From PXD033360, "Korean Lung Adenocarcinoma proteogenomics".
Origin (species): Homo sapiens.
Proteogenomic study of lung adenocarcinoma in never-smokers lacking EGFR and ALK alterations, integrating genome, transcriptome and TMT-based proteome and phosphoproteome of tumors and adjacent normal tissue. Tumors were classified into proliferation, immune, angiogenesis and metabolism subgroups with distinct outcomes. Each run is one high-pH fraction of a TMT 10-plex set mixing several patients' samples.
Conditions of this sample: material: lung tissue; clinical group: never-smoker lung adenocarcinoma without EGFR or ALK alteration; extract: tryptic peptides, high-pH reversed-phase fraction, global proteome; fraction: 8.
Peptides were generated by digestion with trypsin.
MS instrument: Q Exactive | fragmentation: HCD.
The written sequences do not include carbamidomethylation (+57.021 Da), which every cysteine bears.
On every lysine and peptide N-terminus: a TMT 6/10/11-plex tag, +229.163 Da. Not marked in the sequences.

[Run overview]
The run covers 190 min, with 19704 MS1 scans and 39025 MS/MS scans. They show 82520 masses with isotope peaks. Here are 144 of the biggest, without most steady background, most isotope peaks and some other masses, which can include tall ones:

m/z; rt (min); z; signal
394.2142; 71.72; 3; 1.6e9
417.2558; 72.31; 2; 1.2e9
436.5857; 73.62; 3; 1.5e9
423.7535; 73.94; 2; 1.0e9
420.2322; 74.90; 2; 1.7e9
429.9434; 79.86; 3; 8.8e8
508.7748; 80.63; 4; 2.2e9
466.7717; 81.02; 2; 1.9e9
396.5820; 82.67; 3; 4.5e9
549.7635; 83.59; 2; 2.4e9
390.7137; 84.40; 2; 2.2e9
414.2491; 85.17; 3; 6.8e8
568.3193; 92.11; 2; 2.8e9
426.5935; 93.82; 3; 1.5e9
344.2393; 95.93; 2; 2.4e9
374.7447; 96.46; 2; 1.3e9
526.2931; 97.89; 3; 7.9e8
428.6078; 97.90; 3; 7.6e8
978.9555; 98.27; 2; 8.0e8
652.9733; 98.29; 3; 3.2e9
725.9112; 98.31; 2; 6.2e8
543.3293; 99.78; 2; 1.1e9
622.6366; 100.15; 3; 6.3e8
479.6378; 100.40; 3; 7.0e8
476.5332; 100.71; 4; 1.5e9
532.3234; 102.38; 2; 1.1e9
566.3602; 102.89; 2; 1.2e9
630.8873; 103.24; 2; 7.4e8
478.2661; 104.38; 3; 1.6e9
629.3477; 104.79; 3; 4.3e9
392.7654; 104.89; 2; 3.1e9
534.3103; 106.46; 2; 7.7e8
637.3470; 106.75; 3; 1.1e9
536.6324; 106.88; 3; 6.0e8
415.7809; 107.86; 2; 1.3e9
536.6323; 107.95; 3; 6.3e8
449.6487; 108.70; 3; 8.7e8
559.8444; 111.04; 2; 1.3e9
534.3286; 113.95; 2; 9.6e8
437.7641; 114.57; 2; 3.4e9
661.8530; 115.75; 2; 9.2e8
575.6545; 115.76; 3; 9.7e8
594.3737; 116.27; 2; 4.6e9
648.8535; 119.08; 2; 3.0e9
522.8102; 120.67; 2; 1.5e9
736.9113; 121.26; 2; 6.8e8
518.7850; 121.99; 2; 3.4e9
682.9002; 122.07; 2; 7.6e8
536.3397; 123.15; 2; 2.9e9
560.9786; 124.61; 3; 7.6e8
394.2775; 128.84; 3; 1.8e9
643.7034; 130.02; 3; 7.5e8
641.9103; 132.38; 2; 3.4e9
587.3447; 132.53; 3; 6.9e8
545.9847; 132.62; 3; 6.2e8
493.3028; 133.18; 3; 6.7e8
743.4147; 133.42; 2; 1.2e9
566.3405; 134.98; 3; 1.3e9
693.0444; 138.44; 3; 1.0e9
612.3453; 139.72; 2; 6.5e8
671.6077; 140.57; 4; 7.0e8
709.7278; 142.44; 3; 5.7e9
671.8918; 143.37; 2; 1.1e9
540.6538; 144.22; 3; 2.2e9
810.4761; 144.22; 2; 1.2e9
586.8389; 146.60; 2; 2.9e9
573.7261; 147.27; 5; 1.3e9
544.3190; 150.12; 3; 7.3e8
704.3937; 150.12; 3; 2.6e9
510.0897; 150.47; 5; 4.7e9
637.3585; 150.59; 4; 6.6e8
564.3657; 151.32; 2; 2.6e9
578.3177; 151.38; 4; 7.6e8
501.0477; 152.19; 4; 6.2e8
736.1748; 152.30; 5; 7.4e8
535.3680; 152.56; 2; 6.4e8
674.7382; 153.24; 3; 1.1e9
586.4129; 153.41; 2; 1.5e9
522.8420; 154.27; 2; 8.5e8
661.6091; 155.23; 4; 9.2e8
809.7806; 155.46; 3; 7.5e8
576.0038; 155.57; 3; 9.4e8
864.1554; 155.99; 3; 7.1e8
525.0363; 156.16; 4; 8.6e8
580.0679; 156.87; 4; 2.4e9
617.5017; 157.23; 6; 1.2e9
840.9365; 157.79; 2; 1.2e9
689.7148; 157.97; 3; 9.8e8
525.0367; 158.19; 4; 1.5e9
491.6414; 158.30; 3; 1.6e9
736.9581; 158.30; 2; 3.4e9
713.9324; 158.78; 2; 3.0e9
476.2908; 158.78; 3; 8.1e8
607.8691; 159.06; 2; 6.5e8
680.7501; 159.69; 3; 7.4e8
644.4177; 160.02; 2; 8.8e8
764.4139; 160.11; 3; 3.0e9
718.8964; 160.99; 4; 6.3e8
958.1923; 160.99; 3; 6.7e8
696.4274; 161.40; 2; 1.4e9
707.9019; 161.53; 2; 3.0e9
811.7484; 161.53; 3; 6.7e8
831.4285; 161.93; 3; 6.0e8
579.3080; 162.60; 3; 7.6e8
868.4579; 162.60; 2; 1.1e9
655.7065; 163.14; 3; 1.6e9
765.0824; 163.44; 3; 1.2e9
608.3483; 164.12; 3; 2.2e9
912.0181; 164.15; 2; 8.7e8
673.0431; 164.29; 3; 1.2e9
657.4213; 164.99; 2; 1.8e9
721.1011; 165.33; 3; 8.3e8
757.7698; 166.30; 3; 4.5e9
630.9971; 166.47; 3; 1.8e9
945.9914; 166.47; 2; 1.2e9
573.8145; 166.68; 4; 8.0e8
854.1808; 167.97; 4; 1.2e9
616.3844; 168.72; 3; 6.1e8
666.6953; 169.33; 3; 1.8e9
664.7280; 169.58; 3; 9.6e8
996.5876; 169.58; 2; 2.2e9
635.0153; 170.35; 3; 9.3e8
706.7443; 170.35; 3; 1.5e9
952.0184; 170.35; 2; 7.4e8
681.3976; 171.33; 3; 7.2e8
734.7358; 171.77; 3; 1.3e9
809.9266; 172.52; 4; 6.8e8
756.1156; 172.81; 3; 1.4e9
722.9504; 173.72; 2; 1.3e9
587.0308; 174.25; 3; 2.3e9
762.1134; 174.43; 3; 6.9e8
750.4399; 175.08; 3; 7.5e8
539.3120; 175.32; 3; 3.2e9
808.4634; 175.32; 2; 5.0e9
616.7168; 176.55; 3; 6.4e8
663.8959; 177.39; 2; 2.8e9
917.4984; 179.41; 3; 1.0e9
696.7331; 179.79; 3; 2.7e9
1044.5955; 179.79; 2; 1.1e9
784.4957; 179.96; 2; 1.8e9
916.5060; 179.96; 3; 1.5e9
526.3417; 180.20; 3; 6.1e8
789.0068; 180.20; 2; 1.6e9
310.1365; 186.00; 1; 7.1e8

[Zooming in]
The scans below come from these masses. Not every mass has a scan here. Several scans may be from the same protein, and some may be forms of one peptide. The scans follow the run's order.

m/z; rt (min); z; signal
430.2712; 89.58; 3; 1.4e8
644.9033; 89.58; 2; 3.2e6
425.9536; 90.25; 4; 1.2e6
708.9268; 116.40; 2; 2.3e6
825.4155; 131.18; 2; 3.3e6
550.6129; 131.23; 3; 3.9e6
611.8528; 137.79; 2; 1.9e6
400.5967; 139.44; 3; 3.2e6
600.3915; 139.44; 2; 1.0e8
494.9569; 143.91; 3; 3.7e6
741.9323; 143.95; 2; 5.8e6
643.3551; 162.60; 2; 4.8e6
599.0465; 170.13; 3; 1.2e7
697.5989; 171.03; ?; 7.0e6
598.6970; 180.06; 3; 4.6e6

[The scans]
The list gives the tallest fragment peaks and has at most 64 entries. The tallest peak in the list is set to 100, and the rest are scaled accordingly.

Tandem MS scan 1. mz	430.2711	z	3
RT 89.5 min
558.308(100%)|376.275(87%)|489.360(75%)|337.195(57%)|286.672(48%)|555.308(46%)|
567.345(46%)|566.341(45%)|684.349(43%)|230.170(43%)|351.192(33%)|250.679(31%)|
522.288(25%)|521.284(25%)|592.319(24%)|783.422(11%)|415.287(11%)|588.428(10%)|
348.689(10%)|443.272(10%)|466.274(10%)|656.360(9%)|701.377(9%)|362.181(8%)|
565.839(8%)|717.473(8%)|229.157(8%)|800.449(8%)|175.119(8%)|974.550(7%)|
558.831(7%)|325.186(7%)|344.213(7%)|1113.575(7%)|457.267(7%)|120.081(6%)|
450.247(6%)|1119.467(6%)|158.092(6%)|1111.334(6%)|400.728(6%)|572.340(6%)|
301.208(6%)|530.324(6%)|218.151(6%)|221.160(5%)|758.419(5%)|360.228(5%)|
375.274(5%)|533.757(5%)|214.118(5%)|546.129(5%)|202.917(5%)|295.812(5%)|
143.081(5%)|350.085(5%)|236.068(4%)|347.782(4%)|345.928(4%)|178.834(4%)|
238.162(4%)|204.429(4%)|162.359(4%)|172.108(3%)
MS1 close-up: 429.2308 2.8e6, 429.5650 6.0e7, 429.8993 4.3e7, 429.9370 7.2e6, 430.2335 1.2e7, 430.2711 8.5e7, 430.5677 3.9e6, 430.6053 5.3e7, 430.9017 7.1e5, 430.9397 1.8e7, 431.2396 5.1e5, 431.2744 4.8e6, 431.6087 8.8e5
Candidate: ARDEVIK (almost certain)
Protein: Myosin-10 (MYH10, P35580)
Annotated peaks: b(2) 2+ = 229.157, intact tag = 230.170, b(3) 2+ = 286.672, b(1) = 301.208, b(4) 2+ = 351.192, y(1) = 376.275, b(5) 2+ = 400.728, b(6) 2+ = 457.267, y(2) = 489.360, b(3)-NH3 = 555.308, b(3) = 572.340, y(3) = 588.428, b(4)-NH3 = 684.349, b(4) = 701.377, y(4) = 717.473, b(5)-NH3 = 783.422, b(5) = 800.449

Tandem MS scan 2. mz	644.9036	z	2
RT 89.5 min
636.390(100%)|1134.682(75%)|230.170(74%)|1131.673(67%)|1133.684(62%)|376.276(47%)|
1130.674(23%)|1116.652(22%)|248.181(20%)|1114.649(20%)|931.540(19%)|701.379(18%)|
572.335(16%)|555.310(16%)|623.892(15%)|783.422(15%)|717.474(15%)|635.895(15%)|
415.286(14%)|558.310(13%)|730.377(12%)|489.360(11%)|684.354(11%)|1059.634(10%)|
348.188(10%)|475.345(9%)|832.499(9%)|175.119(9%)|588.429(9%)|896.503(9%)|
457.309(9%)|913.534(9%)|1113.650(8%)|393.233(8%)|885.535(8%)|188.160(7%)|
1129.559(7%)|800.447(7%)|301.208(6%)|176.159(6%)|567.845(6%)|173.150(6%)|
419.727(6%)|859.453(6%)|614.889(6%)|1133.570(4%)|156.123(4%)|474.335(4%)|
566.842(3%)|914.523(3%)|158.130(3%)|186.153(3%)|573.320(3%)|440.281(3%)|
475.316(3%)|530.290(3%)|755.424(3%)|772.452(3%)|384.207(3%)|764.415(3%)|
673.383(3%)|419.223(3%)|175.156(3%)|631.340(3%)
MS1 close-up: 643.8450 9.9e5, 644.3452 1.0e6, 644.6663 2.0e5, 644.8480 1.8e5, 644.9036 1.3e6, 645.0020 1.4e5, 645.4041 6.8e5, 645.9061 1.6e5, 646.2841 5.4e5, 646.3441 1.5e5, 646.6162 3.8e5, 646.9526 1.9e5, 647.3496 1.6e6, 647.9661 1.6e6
Same neutral mass as scan 1, in a different charge state and at about the same time. Shared peaks include that scan's b(1), b(3), b(4), b(5), y(1), y(2), y(3) and y(4).
Candidate: ARDEVIK (almost certain)
Protein: Myosin-10 (MYH10, P35580)
Annotated peaks: intact tag = 230.170, b(1) = 301.208, y(1) = 376.276, b(2)-NH3 = 440.281, b(2) = 457.309, y(2) = 489.360, b(3)-NH3 = 555.310, b(3) = 572.335, y(3) = 588.429, prec-H2O 2+ = 635.895, prec-NH3 2+ = 636.390, a(4) = 673.383, b(4)-NH3 = 684.354, b(4) = 701.379, y(4) = 717.474, a(5) = 772.452, b(5)-NH3 = 783.422, b(5) = 800.447, y(5) = 832.499, a(6) = 885.535, b(6)-NH3 = 896.503, b(6) = 913.534

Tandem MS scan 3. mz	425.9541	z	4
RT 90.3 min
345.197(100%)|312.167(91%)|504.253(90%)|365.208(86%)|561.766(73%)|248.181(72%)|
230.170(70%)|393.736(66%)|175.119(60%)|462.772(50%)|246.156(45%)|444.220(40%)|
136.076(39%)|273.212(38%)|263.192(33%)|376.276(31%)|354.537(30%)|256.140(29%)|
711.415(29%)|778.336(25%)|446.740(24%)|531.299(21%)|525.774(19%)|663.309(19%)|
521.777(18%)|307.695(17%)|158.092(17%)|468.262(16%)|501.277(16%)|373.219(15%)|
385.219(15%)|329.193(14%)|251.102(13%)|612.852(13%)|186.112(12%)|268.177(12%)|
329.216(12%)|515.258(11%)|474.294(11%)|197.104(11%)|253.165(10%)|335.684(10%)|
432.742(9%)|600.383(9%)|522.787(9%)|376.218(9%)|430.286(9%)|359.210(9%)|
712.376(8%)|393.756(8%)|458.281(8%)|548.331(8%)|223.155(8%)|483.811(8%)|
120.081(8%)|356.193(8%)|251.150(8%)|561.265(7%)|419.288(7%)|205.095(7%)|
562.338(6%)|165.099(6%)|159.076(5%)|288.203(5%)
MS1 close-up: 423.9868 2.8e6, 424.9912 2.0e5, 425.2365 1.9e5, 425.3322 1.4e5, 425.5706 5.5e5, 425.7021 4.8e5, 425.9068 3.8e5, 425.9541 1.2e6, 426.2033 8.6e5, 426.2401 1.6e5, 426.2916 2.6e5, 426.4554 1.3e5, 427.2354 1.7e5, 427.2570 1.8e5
Candidate: DIRDYNDADM[Oxidation]AR isolated at M+1 (highly likely); DIRDYN[Deamidated]DADM[Oxidation]AR (less likely)
Protein: LRP chaperone MESD (MESD, Q14696)
Annotated peaks for the leading candidate: imm Y = 136.076, y(1)-NH3 = 158.092, y(1) = 175.119, intact tag = 230.170, y(2) = 246.156, b(3) 2+ = 307.695, y(3)-CH4SO = 329.193, b(1) = 345.197, b(4) 2+ = 365.208, internal IRD = 385.219, a(2) = 430.286, y(4)-CH4SO = 444.220, b(5) 2+ = 446.740, b(2) = 458.281, y(5)-CH4SO = 515.258, b(4)-NH3 = 712.376

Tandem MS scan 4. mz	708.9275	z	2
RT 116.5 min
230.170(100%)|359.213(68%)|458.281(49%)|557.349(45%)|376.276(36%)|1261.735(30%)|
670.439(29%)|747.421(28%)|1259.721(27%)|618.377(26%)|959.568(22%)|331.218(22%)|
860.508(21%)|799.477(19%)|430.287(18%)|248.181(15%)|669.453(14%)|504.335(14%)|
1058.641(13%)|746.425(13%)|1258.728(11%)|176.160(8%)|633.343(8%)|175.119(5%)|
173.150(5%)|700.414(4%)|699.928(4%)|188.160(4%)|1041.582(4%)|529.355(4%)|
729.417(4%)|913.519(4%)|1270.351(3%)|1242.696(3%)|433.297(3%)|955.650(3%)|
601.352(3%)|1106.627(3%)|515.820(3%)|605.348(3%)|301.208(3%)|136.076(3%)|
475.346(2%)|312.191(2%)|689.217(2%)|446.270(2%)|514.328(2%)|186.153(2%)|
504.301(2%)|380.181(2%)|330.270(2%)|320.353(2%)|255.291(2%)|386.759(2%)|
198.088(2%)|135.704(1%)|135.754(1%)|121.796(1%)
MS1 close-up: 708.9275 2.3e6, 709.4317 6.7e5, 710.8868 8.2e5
Candidate: EVVLENQK (almost certain)
Protein: Paladin (PALD1, Q9ULE6)
Annotated peaks: intact tag = 230.170, a(1) = 331.218, b(1) = 359.213, y(1) = 376.276, a(2) = 430.287, b(2) = 458.281, y(2) = 504.335, a(3) = 529.355, b(3) = 557.349, y(3)-NH3 = 601.352, y(3) = 618.377, b(4) = 670.439, prec-H2O 2+ = 699.928, prec-NH3 2+ = 700.414, y(4) = 747.421, b(5) = 799.477, y(5) = 860.508, b(6) = 913.519, y(6) = 959.568, b(7) = 1041.582, y(7) = 1058.641

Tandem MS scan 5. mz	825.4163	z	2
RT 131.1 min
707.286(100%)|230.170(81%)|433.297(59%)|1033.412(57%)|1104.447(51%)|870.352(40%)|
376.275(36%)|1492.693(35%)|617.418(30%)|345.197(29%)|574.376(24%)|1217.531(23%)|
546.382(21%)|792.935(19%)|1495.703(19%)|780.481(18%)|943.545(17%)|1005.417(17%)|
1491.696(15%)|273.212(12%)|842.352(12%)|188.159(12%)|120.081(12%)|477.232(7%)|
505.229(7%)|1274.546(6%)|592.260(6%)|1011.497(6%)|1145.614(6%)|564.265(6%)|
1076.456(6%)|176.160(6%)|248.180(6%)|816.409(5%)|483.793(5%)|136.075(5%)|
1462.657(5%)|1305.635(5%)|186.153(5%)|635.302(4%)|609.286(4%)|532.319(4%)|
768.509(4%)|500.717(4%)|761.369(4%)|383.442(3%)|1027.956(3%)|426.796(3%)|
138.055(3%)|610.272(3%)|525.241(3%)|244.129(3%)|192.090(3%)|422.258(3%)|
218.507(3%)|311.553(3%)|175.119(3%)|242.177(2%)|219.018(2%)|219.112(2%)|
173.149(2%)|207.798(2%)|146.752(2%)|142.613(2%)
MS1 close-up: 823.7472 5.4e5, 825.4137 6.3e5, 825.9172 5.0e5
Candidate: DCSDYYAIGK (almost certain)
Protein: Fibroleukin (FGL2, Q14314)
Annotated peaks: imm Y = 136.075, intact tag = 230.170, b(1) = 345.197, y(1) = 376.275, y(2) = 433.297, a(2) = 477.232, b(2) = 505.229, y(3) = 546.382, a(3) = 564.265, b(3) = 592.260, y(4) = 617.418, b(4) = 707.286, y(5) = 780.481, prec-H2O 2+ = 816.409, a(5) = 842.352, b(5) = 870.352, y(6) = 943.545, a(6) = 1005.417, b(6) = 1033.412, a(7) = 1076.456, b(7) = 1104.447, y(8) = 1145.614, b(8) = 1217.531, b(9) = 1274.546, y(9) = 1305.635

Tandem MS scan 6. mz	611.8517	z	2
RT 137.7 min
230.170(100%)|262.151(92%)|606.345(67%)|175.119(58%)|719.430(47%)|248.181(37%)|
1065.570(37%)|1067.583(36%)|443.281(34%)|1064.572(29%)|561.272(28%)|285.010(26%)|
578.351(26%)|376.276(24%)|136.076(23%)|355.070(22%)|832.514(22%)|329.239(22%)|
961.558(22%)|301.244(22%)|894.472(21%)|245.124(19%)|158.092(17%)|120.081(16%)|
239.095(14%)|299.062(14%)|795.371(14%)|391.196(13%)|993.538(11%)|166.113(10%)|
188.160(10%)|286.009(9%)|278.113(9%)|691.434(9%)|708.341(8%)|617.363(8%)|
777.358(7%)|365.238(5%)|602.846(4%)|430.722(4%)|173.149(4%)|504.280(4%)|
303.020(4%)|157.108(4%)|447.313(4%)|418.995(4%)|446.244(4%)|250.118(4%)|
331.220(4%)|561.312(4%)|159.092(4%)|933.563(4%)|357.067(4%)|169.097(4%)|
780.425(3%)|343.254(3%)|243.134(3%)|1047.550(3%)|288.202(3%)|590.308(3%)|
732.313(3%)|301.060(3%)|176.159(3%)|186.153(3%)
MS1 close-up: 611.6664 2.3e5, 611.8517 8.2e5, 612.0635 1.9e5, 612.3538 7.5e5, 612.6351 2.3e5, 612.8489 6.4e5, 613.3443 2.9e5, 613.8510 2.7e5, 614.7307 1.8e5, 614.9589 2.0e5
Candidate: VNYILESR (almost certain)
Protein: Target of rapamycin complex 2 subunit MAPKAP1 (MAPKAP1, Q9BPZ7)
Annotated peaks: imm Y = 136.076, y(1)-H2O = 157.108, y(1)-NH3 = 158.092, y(1) = 175.119, intact tag = 230.170, internal LE = 243.134, y(2)-NH3 = 245.124, internal NY-CO = 250.118, y(2) = 262.151, internal NY = 278.113, a(1) = 301.244, b(1) = 329.239, y(3) = 391.196, b(2) = 443.281, y(4) = 504.280, a(3) = 578.351, prec-H2O 2+ = 602.846, b(3) = 606.345, y(5) = 617.363, a(4) = 691.434, b(4) = 719.430, y(6) = 780.425, b(5) = 832.514, y(7) = 894.472, a(6) = 933.563, b(6) = 961.558

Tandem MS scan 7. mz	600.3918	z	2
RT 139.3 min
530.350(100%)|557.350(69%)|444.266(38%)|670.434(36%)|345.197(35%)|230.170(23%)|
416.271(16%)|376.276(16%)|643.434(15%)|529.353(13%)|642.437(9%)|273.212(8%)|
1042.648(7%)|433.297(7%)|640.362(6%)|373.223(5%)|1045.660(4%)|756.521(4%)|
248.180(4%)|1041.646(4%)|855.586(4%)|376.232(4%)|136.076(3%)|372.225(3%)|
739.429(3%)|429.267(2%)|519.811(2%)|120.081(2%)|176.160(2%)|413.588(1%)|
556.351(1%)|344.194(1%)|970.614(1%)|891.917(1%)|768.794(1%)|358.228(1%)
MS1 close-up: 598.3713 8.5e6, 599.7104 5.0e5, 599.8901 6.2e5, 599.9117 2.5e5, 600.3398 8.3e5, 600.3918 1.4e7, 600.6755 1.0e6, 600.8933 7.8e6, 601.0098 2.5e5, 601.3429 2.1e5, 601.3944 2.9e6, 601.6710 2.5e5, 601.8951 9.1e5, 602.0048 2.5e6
Candidate: DVLIPGK (almost certain)
Protein: Endoplasmic reticulum resident protein 44 (ERP44, Q9BS26)
Annotated peaks: intact tag = 230.170, b(1) = 345.197, y(1) = 376.276, a(2) = 416.271, y(2) = 433.297, b(2) = 444.266, a(3) = 529.353, y(3) = 530.350, b(3) = 557.350, a(4) = 642.437, y(4) = 643.434, b(4) = 670.434, y(5) = 756.521, y(6) = 855.586

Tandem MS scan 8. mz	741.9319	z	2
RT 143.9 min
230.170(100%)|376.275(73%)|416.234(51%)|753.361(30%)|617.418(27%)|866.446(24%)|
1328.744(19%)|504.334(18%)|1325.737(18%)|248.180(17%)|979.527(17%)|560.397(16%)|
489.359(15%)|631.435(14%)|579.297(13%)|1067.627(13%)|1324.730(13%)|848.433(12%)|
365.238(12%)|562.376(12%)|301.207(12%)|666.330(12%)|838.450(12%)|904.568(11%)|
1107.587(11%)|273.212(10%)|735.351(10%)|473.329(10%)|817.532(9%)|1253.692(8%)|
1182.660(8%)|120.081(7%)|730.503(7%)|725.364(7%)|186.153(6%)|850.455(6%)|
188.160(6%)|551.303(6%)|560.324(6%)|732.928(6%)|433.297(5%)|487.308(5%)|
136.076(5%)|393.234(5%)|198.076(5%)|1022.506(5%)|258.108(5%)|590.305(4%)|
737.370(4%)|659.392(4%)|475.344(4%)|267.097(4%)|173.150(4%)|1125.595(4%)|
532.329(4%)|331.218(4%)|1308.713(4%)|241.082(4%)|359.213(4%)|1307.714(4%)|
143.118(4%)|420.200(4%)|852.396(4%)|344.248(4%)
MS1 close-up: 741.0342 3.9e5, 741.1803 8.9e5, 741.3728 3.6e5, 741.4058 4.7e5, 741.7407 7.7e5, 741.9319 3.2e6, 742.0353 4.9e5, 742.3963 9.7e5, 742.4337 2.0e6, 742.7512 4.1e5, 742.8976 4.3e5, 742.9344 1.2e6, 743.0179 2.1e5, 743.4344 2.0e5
Candidate: ADYSSILQK (almost certain)
Protein: Formin-binding protein 1 (FNBP1, Q96RU3)
Annotated peaks: imm Y = 136.076, intact tag = 230.170, a(1) = 273.212, b(1) = 301.207, y(1) = 376.275, b(2) = 416.234, y(2)-NH3 = 487.308, y(2) = 504.334, a(3) = 551.303, b(3) = 579.297, y(3) = 617.418, b(4) = 666.330, a(5) = 725.364, y(4) = 730.503, prec-H2O 2+ = 732.928, b(5)-H2O = 735.351, b(5) = 753.361, y(5) = 817.532, a(6) = 838.450, b(6)-H2O = 848.433, b(6) = 866.446, y(6) = 904.568, b(7) = 979.527, y(7) = 1067.627, b(8) = 1107.587, y(8) = 1182.660

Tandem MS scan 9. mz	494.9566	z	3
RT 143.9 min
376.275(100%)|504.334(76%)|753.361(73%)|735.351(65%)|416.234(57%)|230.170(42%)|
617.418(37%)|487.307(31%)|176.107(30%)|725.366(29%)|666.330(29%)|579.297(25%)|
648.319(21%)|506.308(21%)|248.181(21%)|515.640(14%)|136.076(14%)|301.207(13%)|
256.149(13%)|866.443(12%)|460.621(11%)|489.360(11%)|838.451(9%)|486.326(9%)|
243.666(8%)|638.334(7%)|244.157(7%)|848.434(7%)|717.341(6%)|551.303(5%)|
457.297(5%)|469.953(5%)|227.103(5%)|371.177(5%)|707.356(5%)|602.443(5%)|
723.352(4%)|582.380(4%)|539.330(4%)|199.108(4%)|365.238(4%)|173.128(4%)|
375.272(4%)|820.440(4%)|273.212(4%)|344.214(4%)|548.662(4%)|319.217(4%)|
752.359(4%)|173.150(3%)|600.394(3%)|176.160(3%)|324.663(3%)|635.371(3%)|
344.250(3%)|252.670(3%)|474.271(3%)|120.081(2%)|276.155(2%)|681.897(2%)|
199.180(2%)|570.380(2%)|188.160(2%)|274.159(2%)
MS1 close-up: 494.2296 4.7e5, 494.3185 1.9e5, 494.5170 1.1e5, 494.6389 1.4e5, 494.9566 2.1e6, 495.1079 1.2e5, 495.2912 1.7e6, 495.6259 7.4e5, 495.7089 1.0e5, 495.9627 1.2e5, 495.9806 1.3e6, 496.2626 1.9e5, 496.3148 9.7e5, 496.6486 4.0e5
Same neutral mass as scan 8, at another charge and at about the same time. The peaks in common include scan 8's b(2), b(3), b(4), b(5), b(6), y(1), y(2) and y(3).
Candidate: ADYSSILQK (almost certain)
Protein: Formin-binding protein 1 (FNBP1, Q96RU3)
Annotated peaks: imm Y = 136.076, intact tag = 230.170, y(2)-NH3 2+ = 244.157, y(2) 2+ = 252.670, a(1) = 273.212, b(1) = 301.207, y(1) = 376.275, b(2) = 416.234, y(2)-H2O = 486.326, y(2)-NH3 = 487.307, y(2) = 504.334, a(3) = 551.303, b(3) = 579.297, y(3)-NH3 = 600.394, y(3) = 617.418, a(4) = 638.334, b(4)-H2O = 648.319, b(4) = 666.330, a(5) = 725.366, b(5)-H2O = 735.351, b(5) = 753.361, a(6) = 838.451, b(6)-H2O = 848.434, b(6) = 866.443

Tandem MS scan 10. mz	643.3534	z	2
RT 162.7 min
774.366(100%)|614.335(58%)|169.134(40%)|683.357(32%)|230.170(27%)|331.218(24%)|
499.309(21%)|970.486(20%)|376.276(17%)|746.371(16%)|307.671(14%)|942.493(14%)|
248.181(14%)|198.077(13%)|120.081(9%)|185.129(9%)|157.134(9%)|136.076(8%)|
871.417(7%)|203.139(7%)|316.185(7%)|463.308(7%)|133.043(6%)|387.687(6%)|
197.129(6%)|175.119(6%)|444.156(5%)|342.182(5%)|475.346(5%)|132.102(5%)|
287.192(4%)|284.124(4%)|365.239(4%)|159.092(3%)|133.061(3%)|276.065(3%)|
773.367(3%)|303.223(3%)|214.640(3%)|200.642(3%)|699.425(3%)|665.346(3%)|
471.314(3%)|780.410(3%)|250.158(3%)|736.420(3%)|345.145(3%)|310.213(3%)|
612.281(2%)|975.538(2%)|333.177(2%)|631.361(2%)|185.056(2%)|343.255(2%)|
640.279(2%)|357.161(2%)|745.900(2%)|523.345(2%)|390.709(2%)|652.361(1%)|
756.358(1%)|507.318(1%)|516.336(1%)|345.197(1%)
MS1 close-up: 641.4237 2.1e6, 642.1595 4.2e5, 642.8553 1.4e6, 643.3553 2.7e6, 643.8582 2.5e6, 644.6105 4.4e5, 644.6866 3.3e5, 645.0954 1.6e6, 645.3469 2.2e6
Candidate: TPADCPVIAI (almost certain)
Protein: Endoplasmic reticulum resident protein 44 (ERP44, Q9BS26)
Annotated peaks: y(1) = 132.102, imm C(cam) = 133.043, internal PV-CO = 169.134, y(2)-H2O = 185.129, internal PV = 197.129, y(2) = 203.139, intact tag = 230.170, internal DC = 276.065, internal PAD = 284.124, a(1) = 303.223, internal PVI = 310.213, b(1) = 331.218, internal CPV = 357.161, internal PADC = 444.156, a(3) = 471.314, b(3) = 499.309, b(4) = 614.335, internal PADCPV = 640.279, a(5) = 746.371, b(5)-H2O = 756.358, b(5) = 774.366, b(6) = 871.417, a(7) = 942.493, b(7) = 970.486

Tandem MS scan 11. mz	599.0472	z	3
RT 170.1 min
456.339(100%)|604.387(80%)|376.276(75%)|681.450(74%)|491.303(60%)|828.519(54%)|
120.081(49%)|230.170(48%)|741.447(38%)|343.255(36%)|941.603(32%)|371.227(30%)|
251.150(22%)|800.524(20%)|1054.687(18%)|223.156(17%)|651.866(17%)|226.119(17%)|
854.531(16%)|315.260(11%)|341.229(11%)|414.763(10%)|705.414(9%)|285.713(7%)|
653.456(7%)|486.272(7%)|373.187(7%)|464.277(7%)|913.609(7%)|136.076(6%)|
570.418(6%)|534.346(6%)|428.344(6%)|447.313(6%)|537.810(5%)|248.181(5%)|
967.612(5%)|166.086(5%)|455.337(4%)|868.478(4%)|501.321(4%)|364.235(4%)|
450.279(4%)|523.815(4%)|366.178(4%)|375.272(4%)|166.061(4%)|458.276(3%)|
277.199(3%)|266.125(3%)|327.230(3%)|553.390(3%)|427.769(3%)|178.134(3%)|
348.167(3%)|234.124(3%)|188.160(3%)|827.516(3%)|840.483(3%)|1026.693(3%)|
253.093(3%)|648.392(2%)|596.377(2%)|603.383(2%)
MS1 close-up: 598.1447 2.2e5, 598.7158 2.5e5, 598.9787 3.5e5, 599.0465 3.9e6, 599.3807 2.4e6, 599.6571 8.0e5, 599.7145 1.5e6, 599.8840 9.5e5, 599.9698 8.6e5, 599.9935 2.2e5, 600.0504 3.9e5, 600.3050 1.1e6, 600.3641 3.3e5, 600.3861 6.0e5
Candidate: LLPQFLLHLDK (almost certain)
Protein: Carnosine N-methyltransferase (CARNMT1, Q8N4J0)
Annotated peaks: imm F = 120.081, internal LH-CO = 223.156, internal PQ = 226.119, intact tag = 230.170, internal LH = 251.150, a(1) = 315.260, b(1) = 343.255, internal LLH = 364.235, internal HLD = 366.178, y(4) 2+ = 371.227, internal PQF = 373.187, y(1) = 376.276, y(5) 2+ = 427.769, a(2) = 428.344, b(2) = 456.339, internal LPQF = 486.272, y(2) = 491.303, b(3) = 553.390, b(8) 2+ = 596.377, y(3) = 604.387, a(4) = 653.456, b(4) = 681.450, y(4) = 741.447, a(5) = 800.524, b(5) = 828.519, y(5) = 854.531, a(6) = 913.609, b(6) = 941.603, y(6) = 967.612, a(7) = 1026.693, b(7) = 1054.687

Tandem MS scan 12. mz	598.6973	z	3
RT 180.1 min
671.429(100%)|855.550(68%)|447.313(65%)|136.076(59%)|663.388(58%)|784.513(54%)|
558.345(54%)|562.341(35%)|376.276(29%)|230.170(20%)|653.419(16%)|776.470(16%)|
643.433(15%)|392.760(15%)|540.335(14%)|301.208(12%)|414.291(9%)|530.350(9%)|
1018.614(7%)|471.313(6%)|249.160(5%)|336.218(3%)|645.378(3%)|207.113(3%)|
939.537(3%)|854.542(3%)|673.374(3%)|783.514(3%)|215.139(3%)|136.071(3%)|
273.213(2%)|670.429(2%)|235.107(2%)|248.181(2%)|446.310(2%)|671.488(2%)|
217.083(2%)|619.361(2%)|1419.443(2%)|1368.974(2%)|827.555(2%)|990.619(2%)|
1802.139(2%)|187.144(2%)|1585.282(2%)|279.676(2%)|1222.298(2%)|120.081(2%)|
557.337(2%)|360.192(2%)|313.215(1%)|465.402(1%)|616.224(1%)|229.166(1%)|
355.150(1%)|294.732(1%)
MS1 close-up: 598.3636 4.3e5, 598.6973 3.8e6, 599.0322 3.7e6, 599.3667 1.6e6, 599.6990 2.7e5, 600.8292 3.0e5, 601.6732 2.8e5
Candidate: ALGSILAYLTDAK (almost certain)
Protein: Paladin (PALD1, Q9ULE6)
Annotated peaks: imm Y = 136.076, internal LT-CO = 187.144, internal AY-CO = 207.113, internal LT = 215.139, internal TD = 217.083, intact tag = 230.170, internal AY = 235.107, a(1) = 273.213, b(1) = 301.208, y(1) = 376.276, b(2) = 414.291, y(2) = 447.313, b(3) = 471.313, a(4) = 530.350, b(4)-H2O = 540.335, b(4) = 558.345, y(3) = 562.341, a(5) = 643.433, y(4)-H2O = 645.378, b(5)-H2O = 653.419, y(4) = 663.388, b(5) = 671.429, y(5) = 776.470, b(6) = 784.513, a(7) = 827.555, b(7) = 855.550, y(6) = 939.537, a(8) = 990.619, b(8) = 1018.614

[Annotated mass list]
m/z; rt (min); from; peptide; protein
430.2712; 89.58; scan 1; ARDEVIK; MYH10
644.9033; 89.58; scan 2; ARDEVIK; MYH10
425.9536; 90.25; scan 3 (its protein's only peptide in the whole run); DIRDYNDADM[Oxidation]AR isolated at M+1; MESD (rests on one peptide)
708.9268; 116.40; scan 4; EVVLENQK; PALD1
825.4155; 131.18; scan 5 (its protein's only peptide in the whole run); DCSDYYAIGK; FGL2 (rests on one peptide)
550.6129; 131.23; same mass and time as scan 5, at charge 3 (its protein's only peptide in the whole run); DCSDYYAIGK; FGL2 (rests on one peptide)
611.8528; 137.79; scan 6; VNYILESR; MAPKAP1
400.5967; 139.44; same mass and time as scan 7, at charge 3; DVLIPGK; ERP44
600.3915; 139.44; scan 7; DVLIPGK; ERP44
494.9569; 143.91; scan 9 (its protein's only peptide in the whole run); ADYSSILQK; FNBP1 (rests on one peptide)
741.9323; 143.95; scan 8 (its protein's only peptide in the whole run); ADYSSILQK; FNBP1 (rests on one peptide)
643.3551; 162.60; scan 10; TPADCPVIAI; ERP44
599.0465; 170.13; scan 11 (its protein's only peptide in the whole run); LLPQFLLHLDK; CARNMT1 (rests on one peptide)
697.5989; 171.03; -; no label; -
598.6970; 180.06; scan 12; ALGSILAYLTDAK; PALD1

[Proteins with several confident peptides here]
- Scans 4 and 12: 2 peptides of Paladin (PALD1, Q9ULE6). These scans cover residues 390-397 and 524-536 of its 856 residues.
- Scans 7 and 10: 2 peptides of Endoplasmic reticulum resident protein 44 (ERP44, Q9BS26). These scans cover residues 314-323 and 337-343 of its 406 residues.